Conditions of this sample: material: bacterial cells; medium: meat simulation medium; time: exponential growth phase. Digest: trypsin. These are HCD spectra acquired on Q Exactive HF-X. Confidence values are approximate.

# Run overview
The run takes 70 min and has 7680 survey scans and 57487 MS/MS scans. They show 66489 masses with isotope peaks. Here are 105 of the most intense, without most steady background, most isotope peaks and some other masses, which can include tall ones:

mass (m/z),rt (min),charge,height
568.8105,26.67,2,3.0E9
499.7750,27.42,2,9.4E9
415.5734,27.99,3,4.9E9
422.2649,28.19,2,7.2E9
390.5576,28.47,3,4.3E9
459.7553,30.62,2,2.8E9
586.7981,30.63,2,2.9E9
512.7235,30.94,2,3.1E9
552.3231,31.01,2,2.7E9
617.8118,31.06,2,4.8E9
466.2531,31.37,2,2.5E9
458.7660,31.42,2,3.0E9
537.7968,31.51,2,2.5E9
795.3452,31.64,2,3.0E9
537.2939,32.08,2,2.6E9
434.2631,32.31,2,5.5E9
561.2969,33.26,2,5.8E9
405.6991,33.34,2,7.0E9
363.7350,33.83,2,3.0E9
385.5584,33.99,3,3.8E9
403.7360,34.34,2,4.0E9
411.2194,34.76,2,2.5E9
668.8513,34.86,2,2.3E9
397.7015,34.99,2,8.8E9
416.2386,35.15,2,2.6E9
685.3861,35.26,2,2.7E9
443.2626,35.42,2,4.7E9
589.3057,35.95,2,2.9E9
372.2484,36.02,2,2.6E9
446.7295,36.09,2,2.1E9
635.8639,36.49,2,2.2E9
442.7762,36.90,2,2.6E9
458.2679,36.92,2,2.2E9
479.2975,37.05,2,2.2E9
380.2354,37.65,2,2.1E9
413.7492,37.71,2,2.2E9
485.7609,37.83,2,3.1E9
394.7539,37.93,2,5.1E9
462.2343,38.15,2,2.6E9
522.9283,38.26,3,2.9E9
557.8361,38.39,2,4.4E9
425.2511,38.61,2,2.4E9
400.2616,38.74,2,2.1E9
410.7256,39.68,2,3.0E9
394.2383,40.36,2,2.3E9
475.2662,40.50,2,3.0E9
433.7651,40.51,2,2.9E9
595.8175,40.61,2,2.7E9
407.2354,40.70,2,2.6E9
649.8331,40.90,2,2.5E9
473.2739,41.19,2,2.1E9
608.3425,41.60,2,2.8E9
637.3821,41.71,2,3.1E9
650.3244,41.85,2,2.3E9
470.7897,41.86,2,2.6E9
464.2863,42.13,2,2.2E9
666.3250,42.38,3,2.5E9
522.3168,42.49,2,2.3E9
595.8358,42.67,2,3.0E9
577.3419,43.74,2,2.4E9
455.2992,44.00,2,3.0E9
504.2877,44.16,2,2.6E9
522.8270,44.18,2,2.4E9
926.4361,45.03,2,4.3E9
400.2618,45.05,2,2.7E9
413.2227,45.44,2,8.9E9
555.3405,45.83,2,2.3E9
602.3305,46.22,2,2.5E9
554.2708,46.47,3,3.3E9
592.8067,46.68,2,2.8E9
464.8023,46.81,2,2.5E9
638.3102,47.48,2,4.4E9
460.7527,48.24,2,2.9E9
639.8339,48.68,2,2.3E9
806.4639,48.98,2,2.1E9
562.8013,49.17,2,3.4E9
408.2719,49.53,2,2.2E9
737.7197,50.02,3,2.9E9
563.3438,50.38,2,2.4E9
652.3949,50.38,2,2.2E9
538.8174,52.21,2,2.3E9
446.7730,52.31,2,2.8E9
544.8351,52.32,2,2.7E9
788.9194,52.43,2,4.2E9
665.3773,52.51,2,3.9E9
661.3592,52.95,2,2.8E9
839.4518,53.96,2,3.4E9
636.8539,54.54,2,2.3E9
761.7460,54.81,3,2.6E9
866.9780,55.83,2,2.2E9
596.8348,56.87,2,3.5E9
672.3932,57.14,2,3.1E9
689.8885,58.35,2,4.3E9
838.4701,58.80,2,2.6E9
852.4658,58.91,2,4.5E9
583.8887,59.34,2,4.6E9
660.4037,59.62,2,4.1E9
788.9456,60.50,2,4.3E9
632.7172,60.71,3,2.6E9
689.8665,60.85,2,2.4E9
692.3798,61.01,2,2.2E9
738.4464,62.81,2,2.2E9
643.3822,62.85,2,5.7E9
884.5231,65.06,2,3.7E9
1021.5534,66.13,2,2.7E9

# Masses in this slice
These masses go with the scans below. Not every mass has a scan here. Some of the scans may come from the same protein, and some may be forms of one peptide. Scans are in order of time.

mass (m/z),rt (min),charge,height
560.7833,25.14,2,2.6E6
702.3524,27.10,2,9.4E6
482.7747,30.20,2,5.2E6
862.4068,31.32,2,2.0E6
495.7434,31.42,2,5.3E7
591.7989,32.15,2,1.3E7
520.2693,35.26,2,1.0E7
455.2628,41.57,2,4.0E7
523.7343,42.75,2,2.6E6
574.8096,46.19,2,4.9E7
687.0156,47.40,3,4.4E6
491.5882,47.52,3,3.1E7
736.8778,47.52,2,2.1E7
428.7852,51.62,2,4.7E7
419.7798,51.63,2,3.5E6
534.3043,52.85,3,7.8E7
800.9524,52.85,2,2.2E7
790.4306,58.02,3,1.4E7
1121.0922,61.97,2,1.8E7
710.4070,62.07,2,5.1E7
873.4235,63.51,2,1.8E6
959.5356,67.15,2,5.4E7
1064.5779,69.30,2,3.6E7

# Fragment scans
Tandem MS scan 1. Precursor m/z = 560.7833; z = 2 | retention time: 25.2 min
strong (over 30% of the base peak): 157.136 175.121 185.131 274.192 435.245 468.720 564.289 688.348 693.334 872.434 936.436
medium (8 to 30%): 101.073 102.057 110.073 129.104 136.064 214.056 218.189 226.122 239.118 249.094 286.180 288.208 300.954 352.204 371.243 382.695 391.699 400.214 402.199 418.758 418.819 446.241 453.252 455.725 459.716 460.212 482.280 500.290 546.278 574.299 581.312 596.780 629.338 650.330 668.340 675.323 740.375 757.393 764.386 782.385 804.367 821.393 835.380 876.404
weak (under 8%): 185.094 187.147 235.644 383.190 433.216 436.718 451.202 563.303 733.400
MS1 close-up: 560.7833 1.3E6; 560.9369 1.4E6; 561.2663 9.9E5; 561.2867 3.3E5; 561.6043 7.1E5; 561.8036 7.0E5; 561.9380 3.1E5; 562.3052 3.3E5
Peptide call: AITM[Oxidation]NQGDVR, probability 99%
From: Metal-dependent carboxypeptidase (ypwA, A0A2X0QIF6)
Peak annotations:
y2	274.192
a2	157.136
y6	688.348
y8	936.436
y1	175.121
b2	185.131
y8^2+	468.720
y8-CH4SO	872.434
y7	835.380
y4	446.241
internal TM[Oxidation]	249.094
Imm-Q	101.073
y5	574.299
b3	286.180
b6	675.323
y8-H2O^2+	459.716
y8-NH3^2+	460.212
y8-CH4SO^2+	436.718
b4	433.216

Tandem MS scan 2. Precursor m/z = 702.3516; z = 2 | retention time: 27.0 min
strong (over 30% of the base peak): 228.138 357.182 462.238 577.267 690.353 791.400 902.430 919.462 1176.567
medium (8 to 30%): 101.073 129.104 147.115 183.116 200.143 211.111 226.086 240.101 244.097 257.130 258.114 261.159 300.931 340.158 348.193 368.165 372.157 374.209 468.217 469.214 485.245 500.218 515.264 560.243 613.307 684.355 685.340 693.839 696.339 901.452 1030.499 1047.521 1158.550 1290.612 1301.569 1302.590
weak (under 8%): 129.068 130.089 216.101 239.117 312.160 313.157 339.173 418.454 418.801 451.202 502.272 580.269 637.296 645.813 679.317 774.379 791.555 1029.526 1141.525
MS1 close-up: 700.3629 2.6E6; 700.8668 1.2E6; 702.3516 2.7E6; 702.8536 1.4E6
Peptide call: INEQQTIDNSNK, probability 99%
From: DUF4430 domain-containing protein (CNY62_07700, A0A1D2LEV9)
Peak annotations:
b2	228.138
y7	791.400
y5	577.267
y8	919.462
b3	357.182
y6	690.353
y4	462.238
y10	1176.567
y8-NH3	902.430
b2-NH3	211.111
y9-NH3	1030.499
internal NE	244.097
y9	1047.521
y1-H2O	129.104
internal NEQ	372.157
y3	348.193
internal EQ-H2O	240.101
y2	261.159
y11	1290.612
y10-H2O	1158.550
b3-NH3	340.158
b4	485.245
y1	147.115
y8-H2O	901.452
a2	200.143
internal EQ	258.114
b4-NH3	468.217
b5	613.307
y9-H2O^2+	515.264
internal NEQQ	500.218
internal NE-H2O	226.086
parent-NH3^2+	693.839
Imm-Q	101.073
b6-H2O	696.339
y5-NH3	560.243
internal QQ	257.130
y7-NH3	774.379
internal NE-CO	216.101
y1-NH3	130.089
y11-NH3^2+	637.296
y10-NH3^2+	580.269
y11^2+	645.813
b3-H2O	339.173

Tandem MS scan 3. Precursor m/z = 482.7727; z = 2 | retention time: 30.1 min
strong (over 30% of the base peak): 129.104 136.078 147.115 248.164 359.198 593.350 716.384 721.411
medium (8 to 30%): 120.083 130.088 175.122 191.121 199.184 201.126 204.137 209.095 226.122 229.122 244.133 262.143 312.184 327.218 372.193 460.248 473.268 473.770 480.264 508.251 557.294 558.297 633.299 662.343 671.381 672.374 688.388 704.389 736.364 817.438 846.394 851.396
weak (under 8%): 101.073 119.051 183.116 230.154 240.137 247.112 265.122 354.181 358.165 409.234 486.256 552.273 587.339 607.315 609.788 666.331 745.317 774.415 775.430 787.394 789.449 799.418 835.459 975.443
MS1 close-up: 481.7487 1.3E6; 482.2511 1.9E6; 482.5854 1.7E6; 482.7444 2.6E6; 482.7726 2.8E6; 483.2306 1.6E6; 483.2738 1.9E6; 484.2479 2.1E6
Peptide call: DKQIAFSR, probability 75%; alternatively none of these, probability 25%
From: Metal-dependent carboxypeptidase (ypwA, A0A2X0QIF6), if the peptide is right
Peak annotations:
y6	721.411
y5	593.350
b2-H2O	226.122
y4	480.264
b2	244.133
Imm-F	120.083
y1	175.122
b3	372.193
y6-NH3	704.389
parent-H2O^2+	473.770
Imm-Q	101.073
b3-H2O	354.181
Another precursor seems to contribute: LDEVVM[Oxidation]DK (2+), giving y1 147.115, b2 229.122, y2 262.143, b3 358.165, y4 508.251, y6 736.364, y7 851.396

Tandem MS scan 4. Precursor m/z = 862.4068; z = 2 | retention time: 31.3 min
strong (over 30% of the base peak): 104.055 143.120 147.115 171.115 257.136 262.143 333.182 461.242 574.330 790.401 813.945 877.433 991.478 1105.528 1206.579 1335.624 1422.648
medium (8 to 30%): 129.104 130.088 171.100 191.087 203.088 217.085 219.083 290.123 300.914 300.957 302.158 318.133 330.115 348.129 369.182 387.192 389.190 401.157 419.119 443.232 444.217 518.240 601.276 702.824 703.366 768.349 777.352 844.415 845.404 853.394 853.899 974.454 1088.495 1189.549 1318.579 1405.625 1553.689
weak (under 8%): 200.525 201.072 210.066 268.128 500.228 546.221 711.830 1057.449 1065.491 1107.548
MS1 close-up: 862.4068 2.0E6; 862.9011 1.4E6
Peptide call: VAMSETNNSSEIQADK, probability 99%
From: DUF4430 domain-containing protein (CNY62_07700, A0A1D2LEV9)
Peak annotations:
y11	1206.579
b2	171.115
y4	461.242
y3	333.182
Imm-M	104.055
y10	1105.528
y13	1422.648
y8	877.433
y9	991.478
y2	262.143
y5	574.330
y7	790.401
y12	1335.624
a2	143.120
y1	147.115
parent-NH3^2+	853.899
b3	302.158
y4-NH3	444.217
b4	389.190
parent-H2O^2+	853.394
y14^2+	777.352
internal MS	219.083
internal SE	217.085
y14-H2O^2+	768.349
y6	703.366
y4-H2O	443.232
y13-NH3	1405.625
y13-H2O^2+	702.824
y1-NH3	130.088
y10-NH3	1088.495
internal MSE	348.129
y1-H2O	129.104
b6-H2O	601.276
internal MSE-H2O	330.115
y9-NH3	974.454
y11-NH3	1189.549
b5	518.240
y14	1553.689
internal AMS	290.123
internal AM	203.088
internal SET	318.133
y12-NH3	1318.579
internal MS-CO	191.087
internal MS-H2O	201.072
y13^2+	711.830
b5-H2O	500.228

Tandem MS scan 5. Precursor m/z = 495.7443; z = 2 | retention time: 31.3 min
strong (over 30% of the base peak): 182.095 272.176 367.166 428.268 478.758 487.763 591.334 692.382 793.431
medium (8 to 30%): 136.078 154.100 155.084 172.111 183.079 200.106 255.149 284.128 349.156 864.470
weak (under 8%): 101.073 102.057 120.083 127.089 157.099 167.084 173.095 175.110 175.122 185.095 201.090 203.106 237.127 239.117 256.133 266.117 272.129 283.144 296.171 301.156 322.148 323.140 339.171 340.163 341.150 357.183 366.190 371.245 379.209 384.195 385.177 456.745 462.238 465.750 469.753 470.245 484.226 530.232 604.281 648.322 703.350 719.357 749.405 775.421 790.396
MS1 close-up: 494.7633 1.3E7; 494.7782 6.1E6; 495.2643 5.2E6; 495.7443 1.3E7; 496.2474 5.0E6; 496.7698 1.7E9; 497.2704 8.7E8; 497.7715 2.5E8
Peptide call: AEAAWSEAR, probability 90%
From: Metal-dependent carboxypeptidase (ypwA, A0A2X0QIF6)
Peak annotations:
b2-H2O	183.079
b2	201.090
y1	175.122
a2	173.095
y7	790.396
y5	648.322
y4	462.238
b3	272.129
y6	719.357
Imm-E	102.057

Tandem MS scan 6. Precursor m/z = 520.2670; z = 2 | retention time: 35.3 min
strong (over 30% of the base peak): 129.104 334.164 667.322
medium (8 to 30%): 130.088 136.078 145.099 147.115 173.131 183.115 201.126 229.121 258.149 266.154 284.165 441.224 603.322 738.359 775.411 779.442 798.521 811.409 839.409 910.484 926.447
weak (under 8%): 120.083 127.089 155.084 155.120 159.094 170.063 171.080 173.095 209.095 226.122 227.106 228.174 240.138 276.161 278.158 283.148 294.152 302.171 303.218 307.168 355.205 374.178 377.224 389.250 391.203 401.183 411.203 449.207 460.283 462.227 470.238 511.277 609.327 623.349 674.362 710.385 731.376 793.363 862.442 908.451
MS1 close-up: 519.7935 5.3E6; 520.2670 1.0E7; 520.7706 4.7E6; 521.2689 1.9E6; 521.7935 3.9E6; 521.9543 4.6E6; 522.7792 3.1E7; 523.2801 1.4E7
Peptide call: LSTAPEFM[Oxidation]K, probability 99%
From: Metal-dependent carboxypeptidase (ypwA, A0A2X0QIF6)
Peak annotations:
y1-H2O	129.104
y5	667.322
y5^2+	334.164
b2	201.126
y1	147.115
y5-CH4SO	603.322
a2	173.131
b3-H2O	284.165
y8	926.447
y1-NH3	130.088
y7	839.409
y6	738.359
y3	441.224
b2-H2O	183.115
y7-CH4SO	775.411
y2	294.152
y8-CH4SO	862.442
y7-H2O^2+	411.203
Imm-F	120.083
y6-CH4SO	674.362
b4-H2O	355.205
y3-CH4SO	377.224
internal PEF	374.178
Another precursor seems to contribute: KMGVYALEK (2+), giving y2 276.161, y4 460.283, y5 623.349, y7 779.442, y8 910.484

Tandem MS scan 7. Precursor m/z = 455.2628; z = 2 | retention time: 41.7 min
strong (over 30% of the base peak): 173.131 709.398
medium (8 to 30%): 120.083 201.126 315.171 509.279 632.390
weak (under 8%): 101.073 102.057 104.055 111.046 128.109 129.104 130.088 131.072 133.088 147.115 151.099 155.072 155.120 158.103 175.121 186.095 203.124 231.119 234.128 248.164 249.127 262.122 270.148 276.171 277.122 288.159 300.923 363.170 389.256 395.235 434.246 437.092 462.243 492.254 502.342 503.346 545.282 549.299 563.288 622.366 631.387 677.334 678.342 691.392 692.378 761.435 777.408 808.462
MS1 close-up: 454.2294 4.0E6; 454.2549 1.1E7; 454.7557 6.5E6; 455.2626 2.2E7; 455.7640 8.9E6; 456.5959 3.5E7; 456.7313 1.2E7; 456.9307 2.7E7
Peptide call: TVSINFTK, probability 99%
From: Metal-dependent carboxypeptidase (ypwA, A0A2X0QIF6)
Peak annotations:
a2	173.131
y6	709.398
b2	201.126
Imm-F	120.083
internal SIN	315.171
y4	509.279
internal FT	249.127
y2	248.164
y3	395.235
y1-H2O	129.104
y5	622.366
internal SINF	462.243
y1	147.115
internal NF	262.122
y7	808.462
y4-NH3	492.254
y6-H2O	691.392
internal NF-CO	234.128
y6-NH3	692.378
y1-NH3	130.088
internal NFT	363.170
b3-H2O	270.148
b3	288.159

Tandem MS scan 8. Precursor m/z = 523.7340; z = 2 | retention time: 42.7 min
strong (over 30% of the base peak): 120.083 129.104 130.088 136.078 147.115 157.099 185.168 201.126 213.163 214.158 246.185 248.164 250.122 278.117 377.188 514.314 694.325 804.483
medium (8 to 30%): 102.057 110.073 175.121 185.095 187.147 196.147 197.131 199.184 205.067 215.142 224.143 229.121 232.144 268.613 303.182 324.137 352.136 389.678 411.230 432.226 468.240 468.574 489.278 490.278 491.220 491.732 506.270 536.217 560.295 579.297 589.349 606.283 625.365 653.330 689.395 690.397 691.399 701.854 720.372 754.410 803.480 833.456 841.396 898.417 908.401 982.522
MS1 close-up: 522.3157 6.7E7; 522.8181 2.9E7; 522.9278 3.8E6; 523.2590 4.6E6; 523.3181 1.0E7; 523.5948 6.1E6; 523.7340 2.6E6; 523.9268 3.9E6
Peptide call: M[Oxidation]GFDFEAGR with an M+1 precursor, probability 99%
From: Metal-dependent carboxypeptidase (ypwA, A0A2X0QIF6)
Peak annotations:
Imm-F	120.083
y6	694.325
y5	579.297
y3	303.182
b2	205.067
y2	232.144
y4	432.226
y1	175.121
y8	898.417
y7	841.396
b3	352.136
Imm-E	102.057

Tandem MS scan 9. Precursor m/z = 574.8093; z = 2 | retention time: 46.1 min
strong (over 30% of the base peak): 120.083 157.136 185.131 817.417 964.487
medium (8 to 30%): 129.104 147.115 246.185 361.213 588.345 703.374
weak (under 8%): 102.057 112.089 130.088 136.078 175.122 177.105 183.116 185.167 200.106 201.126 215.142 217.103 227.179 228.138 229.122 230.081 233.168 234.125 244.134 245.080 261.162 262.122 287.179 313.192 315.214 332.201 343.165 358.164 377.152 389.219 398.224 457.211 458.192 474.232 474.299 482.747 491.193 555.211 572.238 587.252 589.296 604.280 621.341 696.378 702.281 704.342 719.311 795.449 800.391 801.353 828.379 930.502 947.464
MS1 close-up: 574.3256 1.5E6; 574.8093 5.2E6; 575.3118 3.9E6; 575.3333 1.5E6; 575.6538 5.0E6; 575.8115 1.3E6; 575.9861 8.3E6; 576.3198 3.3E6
Peptide call: AIFNDNLDVK, probability 99%
From: Metal-dependent carboxypeptidase (ypwA, A0A2X0QIF6)
Peak annotations:
a2	157.136
Imm-F	120.083
y8	964.487
y7	817.417
b2	185.131
y2	246.185
y6	703.374
y1	147.115
y3	361.213
y1-H2O	129.104
y5	588.345
internal FN	262.122
internal LD-CO	201.126
y1-NH3	130.088
y7-NH3	800.391
internal IF-CO	233.168
y8-NH3	947.464
y8^2+	482.747
y4	474.299
internal DNLD	458.192
internal IF	261.162
internal ND	230.081
internal LD	229.122
b3	332.201
internal DNL	343.165
internal FNDN	491.193
internal NL	228.138
internal FND	377.152
internal FN-CO	234.125
y8-NH3^2+	474.232
internal NDNL	457.211

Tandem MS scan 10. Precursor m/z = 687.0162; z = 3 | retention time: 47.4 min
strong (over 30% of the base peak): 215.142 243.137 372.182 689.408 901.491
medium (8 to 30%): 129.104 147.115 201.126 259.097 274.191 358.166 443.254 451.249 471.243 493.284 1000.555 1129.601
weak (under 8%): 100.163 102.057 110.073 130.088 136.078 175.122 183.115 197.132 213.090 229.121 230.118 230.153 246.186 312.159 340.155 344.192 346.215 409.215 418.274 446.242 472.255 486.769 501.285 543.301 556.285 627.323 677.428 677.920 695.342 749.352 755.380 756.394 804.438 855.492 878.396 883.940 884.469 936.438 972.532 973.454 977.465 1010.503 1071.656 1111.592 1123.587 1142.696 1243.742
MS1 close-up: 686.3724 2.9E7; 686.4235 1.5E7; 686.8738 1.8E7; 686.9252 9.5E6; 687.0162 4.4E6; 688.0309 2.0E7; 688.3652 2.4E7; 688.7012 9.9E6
Relative to scan 1, this peptide measures about 938.47 Da heavier. Shared peaks include that scan's y1, y2, y4 and y8. Moved by the same mass: that scan's b2 to 1123.587 (b10 here).
Peptide call: IDDTIHPFAITM[Oxidation]NQGDVR, probability 90%
From: Metal-dependent carboxypeptidase (ypwA, A0A2X0QIF6)
Peak annotations:
y3-NH3	372.182
a2	201.126
y2	274.191
b2	229.121
Imm-H	110.073
b9	1010.503
y4	446.242
y5-H2O	556.285
y1	175.122
y17^2+	973.454
b6	695.342
y8	936.438
b10	1123.587
Another precursor seems to contribute: IEEVPDPVFAQK (2+), giving y1 147.115, b2 243.137, y3 346.215, y4 493.284, y6 689.408, y7 804.438, y8 901.491, y9 1000.555, y10 1129.601

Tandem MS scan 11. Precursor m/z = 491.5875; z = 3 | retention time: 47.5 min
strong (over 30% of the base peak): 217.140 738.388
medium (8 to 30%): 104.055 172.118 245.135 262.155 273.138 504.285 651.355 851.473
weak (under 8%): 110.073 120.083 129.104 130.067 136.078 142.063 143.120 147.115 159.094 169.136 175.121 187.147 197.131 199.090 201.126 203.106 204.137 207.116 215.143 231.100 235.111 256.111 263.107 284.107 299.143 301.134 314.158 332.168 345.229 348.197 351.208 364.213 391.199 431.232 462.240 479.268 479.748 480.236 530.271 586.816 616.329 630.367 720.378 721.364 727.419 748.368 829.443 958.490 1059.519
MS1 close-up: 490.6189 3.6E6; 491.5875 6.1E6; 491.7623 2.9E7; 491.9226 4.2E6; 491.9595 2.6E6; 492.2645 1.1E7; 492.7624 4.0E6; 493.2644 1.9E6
Peptide call: NWLTENVHQFGK, probability 90%
From: Metal-dependent carboxypeptidase (ypwA, A0A2X0QIF6)
Peak annotations:
a2	273.138
y9^2+	530.271
Imm-W	159.094
y5	616.329
y10^2+	586.816
Imm-F	120.083
y1-H2O	129.104
y7	829.443
y2	204.137
b2	301.134
y3	351.208
y8	958.490
Imm-H	110.073
y4	479.268
y1	147.115
b2-NH3	284.107
y4-NH3	462.240
y8^2+	479.748
Another precursor seems to contribute: MISFIESR (2+), giving y1 175.121, b2 245.135, y2 262.155, b3 332.168, y3 391.199, y4 504.285, y5 651.355, b6 721.364, y6 738.388, y7 851.473

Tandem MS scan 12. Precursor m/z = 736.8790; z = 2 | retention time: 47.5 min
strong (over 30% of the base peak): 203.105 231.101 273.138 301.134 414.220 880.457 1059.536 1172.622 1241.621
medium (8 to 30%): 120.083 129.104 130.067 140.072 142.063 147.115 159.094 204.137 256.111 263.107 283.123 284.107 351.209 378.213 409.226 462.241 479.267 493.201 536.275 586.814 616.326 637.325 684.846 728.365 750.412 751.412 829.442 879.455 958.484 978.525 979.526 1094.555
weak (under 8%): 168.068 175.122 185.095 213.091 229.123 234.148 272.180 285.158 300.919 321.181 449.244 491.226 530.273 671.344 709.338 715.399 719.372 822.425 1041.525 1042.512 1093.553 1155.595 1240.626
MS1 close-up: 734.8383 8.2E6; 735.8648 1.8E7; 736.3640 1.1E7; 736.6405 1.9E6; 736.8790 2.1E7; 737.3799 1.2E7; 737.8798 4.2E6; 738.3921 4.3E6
The same neutral mass as scan 11, in a different charge state and at about the same time. Shared peaks include that scan's y2, y3, y4, y5, y7, y8, y9^2+ and y10^2+.
Peptide call: NWLTENVHQFGK, probability 99%
From: Metal-dependent carboxypeptidase (ypwA, A0A2X0QIF6)
Peak annotations:
a2	273.138
b2	301.134
y9	1059.536
y10	1172.622
b3	414.220
y5	616.326
Imm-F	120.083
y7	829.442
y8	958.484
Imm-W	159.094
b2-NH3	284.107
y2	204.137
y3	351.209
b2-H2O	283.123
y4	479.267
y10^2+	586.814
y1	147.115
y4-NH3	462.241
parent-NH3^2+	728.365
y1-H2O	129.104
y6	715.399
y10-NH3	1155.595
y11-NH3^2+	671.344
y9-NH3	1042.512
y9-H2O	1041.525
y9^2+	530.273
Another precursor seems to contribute: TEFDVELTSAGSSK (2+), giving b2 231.101, y2 234.148, y3 321.181, y5 449.244, b4 493.201, y6 536.275, y7 637.325, y8 750.412, y9 879.455, y10 978.525, y11 1093.553, y12 1240.626

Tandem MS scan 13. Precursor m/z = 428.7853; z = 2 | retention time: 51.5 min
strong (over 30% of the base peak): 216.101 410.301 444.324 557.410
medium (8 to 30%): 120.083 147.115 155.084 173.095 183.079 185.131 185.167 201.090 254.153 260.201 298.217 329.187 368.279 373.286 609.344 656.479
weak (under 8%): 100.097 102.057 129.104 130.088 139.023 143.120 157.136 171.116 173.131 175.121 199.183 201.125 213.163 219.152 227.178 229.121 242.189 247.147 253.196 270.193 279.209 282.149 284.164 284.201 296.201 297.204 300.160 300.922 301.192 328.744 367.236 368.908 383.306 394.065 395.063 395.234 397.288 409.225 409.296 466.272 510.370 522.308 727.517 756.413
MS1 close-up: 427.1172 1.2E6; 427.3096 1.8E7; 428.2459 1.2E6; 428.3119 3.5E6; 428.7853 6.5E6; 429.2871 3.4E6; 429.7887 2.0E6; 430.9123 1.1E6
Peptide call: EAVIALLK, probability 99%
From: Metal-dependent carboxypeptidase (ypwA, A0A2X0QIF6)
Peak annotations:
y4	444.324
y5	557.410
y2	260.201
y1	147.115
y6	656.479
y3	373.286
a2	173.095
internal IAL	298.217
internal VI-CO	185.167
b2-H2O	183.079
b2	201.090
internal IA	185.131
b4-H2O	395.234
y1-H2O	129.104
b3-H2O	282.149
y1-NH3	130.088
internal AVI	284.201
b5-H2O	466.272
internal VI	213.163
a1	102.057
internal VIAL	397.288
internal LL-CO	199.183
y5^2+	279.209
internal IA-CO	157.136
y2-H2O	242.189
internal AV-CO	143.120
y7	727.517
y6^2+	328.744
internal LL	227.178
internal AV	171.116
b3	300.160
Another precursor seems to contribute: VFSISFR (2+), giving y1 175.121, b2 247.147, y3 409.225, y4 522.308, y5 609.344, y6 756.413

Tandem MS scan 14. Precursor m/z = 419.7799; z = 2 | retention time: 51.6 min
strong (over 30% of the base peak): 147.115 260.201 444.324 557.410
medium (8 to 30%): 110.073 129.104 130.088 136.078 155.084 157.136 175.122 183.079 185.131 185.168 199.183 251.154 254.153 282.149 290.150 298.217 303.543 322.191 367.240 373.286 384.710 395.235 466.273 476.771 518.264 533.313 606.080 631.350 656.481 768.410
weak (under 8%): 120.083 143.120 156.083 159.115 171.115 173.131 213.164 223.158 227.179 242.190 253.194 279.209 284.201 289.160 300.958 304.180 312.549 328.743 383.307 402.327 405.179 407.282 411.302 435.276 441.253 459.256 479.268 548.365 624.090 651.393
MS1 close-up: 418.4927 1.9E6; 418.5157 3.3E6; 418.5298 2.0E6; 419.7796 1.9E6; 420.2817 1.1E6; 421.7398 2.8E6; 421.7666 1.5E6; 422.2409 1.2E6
Against scan 13, the neutral mass is about 18.01 Da lighter. The peaks in common include that scan's y1, y2, y3, y4, y5, y5^2+, y6 and y6^2+. Moved by the same mass: scan 13's b2 to 183.079, b3 to 282.149.
Peptide call: [Glu->pyro-Glu]-EAVIALLK, probability 75%; alternatively none of these, probability 25%
From: Metal-dependent carboxypeptidase (ypwA, A0A2X0QIF6), if the peptide is right
Peak annotations:
y4	444.324
y5	557.410
y2	260.201
y1	147.115
internal LL-CO	199.183
internal IA	185.131
y3	373.286
internal VI-CO	185.168
internal IAL	298.217
y1-H2O	129.104
b4	395.235
a4	367.240
a3	254.153
a2	155.084
y1-NH3	130.088
b2	183.079
b3	282.149
internal IA-CO	157.136
b5	466.273
y6	656.481
internal VI	213.164
internal LL	227.179
y2-H2O	242.190
internal AVI	284.201
y5^2+	279.209
internal IALL	411.302
internal AV-CO	143.120
internal AV	171.115
y6^2+	328.743

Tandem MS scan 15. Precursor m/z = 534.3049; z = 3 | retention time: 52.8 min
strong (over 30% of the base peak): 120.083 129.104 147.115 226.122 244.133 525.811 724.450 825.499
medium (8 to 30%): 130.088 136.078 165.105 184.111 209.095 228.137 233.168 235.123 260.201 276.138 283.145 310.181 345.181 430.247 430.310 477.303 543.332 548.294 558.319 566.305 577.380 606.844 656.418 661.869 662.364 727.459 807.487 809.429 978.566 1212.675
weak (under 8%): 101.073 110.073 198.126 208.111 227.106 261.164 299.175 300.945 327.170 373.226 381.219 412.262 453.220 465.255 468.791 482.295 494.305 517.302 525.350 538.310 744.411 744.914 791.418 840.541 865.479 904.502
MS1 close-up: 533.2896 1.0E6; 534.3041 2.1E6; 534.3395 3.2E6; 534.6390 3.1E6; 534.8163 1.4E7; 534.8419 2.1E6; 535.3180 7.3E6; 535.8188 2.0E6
Peptide call: IFQPHLEEIIAYK, probability 99%
From: Metal-dependent carboxypeptidase (ypwA, A0A2X0QIF6)
Peak annotations:
y1-H2O	129.104
y1	147.115
Imm-F	120.083
y10^2+	606.844
y1-NH3	130.088
a2	233.168
y11-NH3^2+	662.364
y9^2+	558.319
Imm-Y	136.078
y2	310.181
y11-H2O^2+	661.869
y10	1212.675
y8	978.566
y3	381.219
y7	865.479
b2	261.164
Imm-H	110.073
y12^2+ 13C	744.914
y12^2+	744.411
Imm-Q	101.073
y4	494.305
Another precursor seems to contribute: DKTFFGLIK (2+), giving b2 244.133, y2 260.201, b3 345.181, y4 430.310, y5 577.380, y6 724.450, b7 809.429, y7 825.499

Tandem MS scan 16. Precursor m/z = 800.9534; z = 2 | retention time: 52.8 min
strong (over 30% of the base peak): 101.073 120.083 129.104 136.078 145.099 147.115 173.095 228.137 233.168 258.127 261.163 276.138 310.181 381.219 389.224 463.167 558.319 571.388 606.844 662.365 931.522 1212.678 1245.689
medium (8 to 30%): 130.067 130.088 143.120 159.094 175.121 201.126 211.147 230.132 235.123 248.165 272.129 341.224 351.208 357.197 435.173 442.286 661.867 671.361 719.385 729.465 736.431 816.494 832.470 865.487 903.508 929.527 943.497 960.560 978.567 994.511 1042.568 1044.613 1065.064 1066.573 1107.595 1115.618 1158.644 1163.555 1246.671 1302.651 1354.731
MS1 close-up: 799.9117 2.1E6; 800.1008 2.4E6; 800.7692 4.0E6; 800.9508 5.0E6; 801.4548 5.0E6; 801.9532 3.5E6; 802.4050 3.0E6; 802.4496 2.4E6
Same neutral mass as scan 15, at another charge and at about the same time. Shared peaks include scan 15's y1, y2, y3, y7, y8, y9^2+, y10 and y10^2+.
Peptide call: IFQPHLEEIIAYK, probability 99%
From: Metal-dependent carboxypeptidase (ypwA, A0A2X0QIF6)
Peak annotations:
y10	1212.678
Imm-Q	101.073
y10^2+	606.844
y1-H2O	129.104
a2	233.168
y1	147.115
Imm-F	120.083
b2	261.163
y11-NH3^2+	662.365
Imm-Y	136.078
y2	310.181
y9^2+	558.319
y3	381.219
b3	389.224
y8	978.567
y1-NH3	130.088
internal PHLEEI	719.385
y7	865.487
y11-H2O^2+	661.867
b9	1107.595
y6	736.431
y8-H2O	960.560
b8	994.511
y9	1115.618

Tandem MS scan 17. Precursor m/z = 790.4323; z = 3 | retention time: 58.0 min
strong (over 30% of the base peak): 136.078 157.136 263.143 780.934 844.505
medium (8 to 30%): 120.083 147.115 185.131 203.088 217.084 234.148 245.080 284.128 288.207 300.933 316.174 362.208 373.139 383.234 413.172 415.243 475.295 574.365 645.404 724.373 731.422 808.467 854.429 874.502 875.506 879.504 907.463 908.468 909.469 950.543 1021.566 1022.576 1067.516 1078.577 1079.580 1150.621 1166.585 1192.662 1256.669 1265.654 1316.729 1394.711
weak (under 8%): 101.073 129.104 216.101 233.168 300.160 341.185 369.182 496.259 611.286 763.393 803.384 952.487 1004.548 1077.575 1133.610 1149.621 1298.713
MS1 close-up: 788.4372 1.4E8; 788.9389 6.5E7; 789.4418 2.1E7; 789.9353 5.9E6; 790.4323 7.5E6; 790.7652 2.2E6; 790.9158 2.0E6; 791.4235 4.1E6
Peptide call: KAALFEAIPADEYAAYAVLQSK, probability 99%
From: Metal-dependent carboxypeptidase (ypwA, A0A2X0QIF6)
Peak annotations:
Imm-Y	136.078
b8	844.505
y7	808.467
y8	879.504
internal PADE	413.172
y6	645.404
y9	950.543
internal PAD	284.128
b12	1256.669
y4	475.295
y1	147.115
b7	731.422
y5	574.365
y3	362.208
Imm-F	120.083
b16-NH3^2+	854.429
y2	234.148
b19^2+	1004.548
Imm-Q	101.073
y1-H2O	129.104
y14^2+	763.393

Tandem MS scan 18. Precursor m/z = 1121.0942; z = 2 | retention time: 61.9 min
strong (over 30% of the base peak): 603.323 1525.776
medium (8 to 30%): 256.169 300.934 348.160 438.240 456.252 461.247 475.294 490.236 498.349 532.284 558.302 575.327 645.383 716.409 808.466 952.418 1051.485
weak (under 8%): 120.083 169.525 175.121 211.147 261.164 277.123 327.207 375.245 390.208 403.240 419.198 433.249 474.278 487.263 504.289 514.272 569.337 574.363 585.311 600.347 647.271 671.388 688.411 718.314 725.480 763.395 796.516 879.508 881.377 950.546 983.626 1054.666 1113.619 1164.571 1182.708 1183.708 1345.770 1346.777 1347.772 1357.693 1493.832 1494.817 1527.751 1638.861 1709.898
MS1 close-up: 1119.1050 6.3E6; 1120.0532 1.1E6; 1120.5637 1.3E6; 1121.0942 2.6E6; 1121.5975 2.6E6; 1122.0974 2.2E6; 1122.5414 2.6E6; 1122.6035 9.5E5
Relative to scan 17, this peptide measures about 128.10 Da lighter. The peaks in common include scan 17's y4, y5, y7, y8, y9 and y14^2+. Shifted by that mass: that scan's b7 to 603.323 (b6 here), b8 to 716.409 (b7 here).
Peptide call: AALFEAIPADEYAAYAVLQSK, probability 99%
From: Metal-dependent carboxypeptidase (ypwA, A0A2X0QIF6)
Peak annotations:
y14	1525.776
b6	603.323
b5	532.284
internal FEA	348.160
b3	256.169
a6	575.327
b7	716.409
internal ALFE	461.247
y4	475.294
y7	808.466
internal FE	277.123
b4	403.240
Imm-F	120.083
y5	574.363
y8	879.508
b6-H2O	585.311
a7	688.411
a4	375.245
y15	1638.861
internal LFE	390.208
y16	1709.898
y14^2+	763.395
y9	950.546
a5	504.289
internal LF	261.164
b5-H2O	514.272
y10	1113.619
internal IP	211.147
y12	1357.693
Another precursor seems to contribute: ENNC[Carbamidomethyl]DLFYEASVAGGIPILR (2+), giving y1 175.121, y4 498.349, y7 725.480, y8 796.516, y12 1182.708, y13 1345.770

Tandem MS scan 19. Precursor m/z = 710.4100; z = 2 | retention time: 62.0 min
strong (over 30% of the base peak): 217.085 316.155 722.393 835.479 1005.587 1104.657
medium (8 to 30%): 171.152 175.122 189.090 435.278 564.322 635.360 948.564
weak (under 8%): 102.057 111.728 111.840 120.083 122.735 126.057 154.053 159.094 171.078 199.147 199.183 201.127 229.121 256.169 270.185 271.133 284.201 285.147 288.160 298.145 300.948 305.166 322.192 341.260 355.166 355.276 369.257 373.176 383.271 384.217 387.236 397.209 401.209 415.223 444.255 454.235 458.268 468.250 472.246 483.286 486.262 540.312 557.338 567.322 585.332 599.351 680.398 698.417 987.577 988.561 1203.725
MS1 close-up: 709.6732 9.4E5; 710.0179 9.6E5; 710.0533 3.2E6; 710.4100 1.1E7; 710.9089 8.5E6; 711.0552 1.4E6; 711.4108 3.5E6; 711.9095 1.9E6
Peptide call: SEVVGLLSAEIFR, probability 99%
From: Metal-dependent carboxypeptidase (ypwA, A0A2X0QIF6)
Peak annotations:
b2	217.085
y9	1005.587
b3	316.155
y6	722.393
y7	835.479
y10	1104.657
y5	635.360
a2	189.090
y8	948.564
internal VV-CO	171.152
y4	564.322
y1	175.122
y3	435.278
y2	322.192
b5	472.246
y11	1203.725
b5-H2O	454.235
b6	585.332
internal VV	199.147
b4	415.223
internal VGL	270.185
internal VVG	256.169
a3	288.160
b6-H2O	567.322
a6	557.338
b3-H2O	298.145
a5	444.255
internal VGLL	383.271
internal VVGL	369.257
internal EV	229.121
internal LS	201.127
Imm-F	120.083
y2-NH3	305.166
y9-H2O	987.577
b4-H2O	397.209
internal LSAE	401.209
b7	698.417
internal GLL	284.201
y9-NH3	988.561
Imm-E	102.057

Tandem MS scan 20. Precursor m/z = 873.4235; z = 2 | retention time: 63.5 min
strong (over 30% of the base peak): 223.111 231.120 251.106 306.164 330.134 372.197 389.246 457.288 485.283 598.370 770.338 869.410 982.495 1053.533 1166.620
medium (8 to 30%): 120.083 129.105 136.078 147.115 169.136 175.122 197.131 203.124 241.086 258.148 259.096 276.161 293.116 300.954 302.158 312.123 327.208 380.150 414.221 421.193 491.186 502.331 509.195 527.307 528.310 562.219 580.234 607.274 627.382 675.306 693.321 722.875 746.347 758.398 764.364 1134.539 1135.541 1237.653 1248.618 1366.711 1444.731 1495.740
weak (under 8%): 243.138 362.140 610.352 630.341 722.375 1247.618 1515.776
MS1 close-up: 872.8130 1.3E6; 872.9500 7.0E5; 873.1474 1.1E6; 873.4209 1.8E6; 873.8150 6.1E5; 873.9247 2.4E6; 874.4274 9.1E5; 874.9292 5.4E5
Peptide call: SYEEALALVYWDMR, probability 99%
From: Metal-dependent carboxypeptidase (ypwA, A0A2X0QIF6)
Peak annotations:
y8	1053.533
y2	306.164
a2	223.111
y5	770.338
y6	869.410
y7	982.495
b2	251.106
y9	1166.620
internal EEA	330.134
b3	380.150
y10	1237.653
y4	607.274
b5	580.234
b5-H2O	562.219
y1	175.122
b7	764.364
internal EE	259.096
Imm-Y	136.078
b4	509.195
y3	421.193
y11	1366.711
b6-H2O	675.306
b7-H2O	746.347
internal EEA-H2O	312.123
b6	693.321
internal YE	293.116
b4-H2O	491.186
y12	1495.740
internal EE-H2O	241.086
b3-H2O	362.140

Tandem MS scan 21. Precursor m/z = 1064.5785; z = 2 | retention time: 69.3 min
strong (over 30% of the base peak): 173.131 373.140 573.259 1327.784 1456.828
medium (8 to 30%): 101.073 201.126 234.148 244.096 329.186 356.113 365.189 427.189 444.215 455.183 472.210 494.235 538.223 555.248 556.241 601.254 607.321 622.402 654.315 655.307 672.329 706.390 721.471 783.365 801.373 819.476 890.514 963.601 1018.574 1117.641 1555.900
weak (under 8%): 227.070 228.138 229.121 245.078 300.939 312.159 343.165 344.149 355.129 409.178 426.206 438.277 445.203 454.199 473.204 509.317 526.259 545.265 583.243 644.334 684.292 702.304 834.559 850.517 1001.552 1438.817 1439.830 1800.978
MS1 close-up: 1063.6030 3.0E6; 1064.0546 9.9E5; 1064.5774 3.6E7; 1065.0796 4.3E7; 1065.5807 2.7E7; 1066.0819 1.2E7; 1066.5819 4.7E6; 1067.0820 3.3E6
Peptide call: TVQDEVEPLVQALVIEMSK, probability 99%
From: Metal-dependent carboxypeptidase (ypwA, A0A2X0QIF6)
Peak annotations:
y12	1327.784
y13	1456.828
internal QDE	373.140
a2	173.131
b5	573.259
internal QD	244.096
b5-H2O	555.248
y5	607.321
b2	201.126
y4	494.235
Imm-Q	101.073
y9	1018.574
b4	444.215
internal VQDE	472.210
b3	329.186
y14	1555.900
b4-NH3	427.189
b6-H2O	654.315
y6	706.390
b6	672.329
y8	890.514
y10	1117.641
y3	365.189
internal PLVQAL	622.402
b7-H2O	783.365
b6-NH3	655.307
y2	234.148
y7	819.476
b7	801.373
internal DEV	344.149
internal DE	245.078
internal VQ	228.138
internal PLVQ	438.277
internal EV	229.121
b4-H2O	426.206
a5	545.265
internal QDE-H2O	355.129
internal PLVQA	509.317
a6	644.334
y13-H2O 13C	1439.830
internal DE-H2O	227.070
y13-H2O	1438.817
y9-NH3	1001.552
b3-NH3	312.159
internal VQD	343.165

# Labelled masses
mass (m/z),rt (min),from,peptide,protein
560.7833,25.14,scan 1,AITM[Oxidation]NQGDVR,ypwA
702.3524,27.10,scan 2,INEQQTIDNSNK,DUF4430 domain-containing protein (A0A1D2LEV9)
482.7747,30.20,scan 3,DKQIAFSR (uncertain),"ypwA, if the peptide is right"
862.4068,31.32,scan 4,VAMSETNNSSEIQADK,DUF4430 domain-containing protein (A0A1D2LEV9)
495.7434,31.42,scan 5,AEAAWSEAR,ypwA
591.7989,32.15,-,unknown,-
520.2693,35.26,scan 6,LSTAPEFM[Oxidation]K,ypwA
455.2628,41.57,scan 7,TVSINFTK,ypwA
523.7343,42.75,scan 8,M[Oxidation]GFDFEAGR with an M+1 precursor,ypwA
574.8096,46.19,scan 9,AIFNDNLDVK,ypwA
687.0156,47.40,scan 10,IDDTIHPFAITM[Oxidation]NQGDVR,ypwA
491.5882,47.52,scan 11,NWLTENVHQFGK,ypwA
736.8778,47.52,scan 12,NWLTENVHQFGK,ypwA
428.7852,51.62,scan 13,EAVIALLK,ypwA
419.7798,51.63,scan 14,[Glu->pyro-Glu]-EAVIALLK (uncertain),"ypwA, if the peptide is right"
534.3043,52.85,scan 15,IFQPHLEEIIAYK,ypwA
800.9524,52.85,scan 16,IFQPHLEEIIAYK,ypwA
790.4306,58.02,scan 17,KAALFEAIPADEYAAYAVLQSK,ypwA
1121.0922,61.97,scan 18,AALFEAIPADEYAAYAVLQSK,ypwA
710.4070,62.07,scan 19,SEVVGLLSAEIFR,ypwA
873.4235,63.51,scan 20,SYEEALALVYWDMR,ypwA
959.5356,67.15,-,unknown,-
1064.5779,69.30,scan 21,TVQDEVEPLVQALVIEMSK,ypwA

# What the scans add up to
- Scans 1, 5, 6, 7, 8, 9, 10, 11, 12, 13, 15, 16, 17, 18, 19, 20 and 21: 15 peptides of Metal-dependent carboxypeptidase (ypwA, A0A2X0QIF6). These scans cover residues 6-13, 20-33, 45-66, 73-122, 129-141, 180-187, 221-247, 370-379 and 455-466 of its 502 residues. Scans 3 and 14 may belong here too.
- Scans 2 and 4: 2 peptides of DUF4430 domain-containing protein (CNY62_07700, A0A1D2LEV9). These scans cover residues 31-46 and 118-129 of its 303 residues.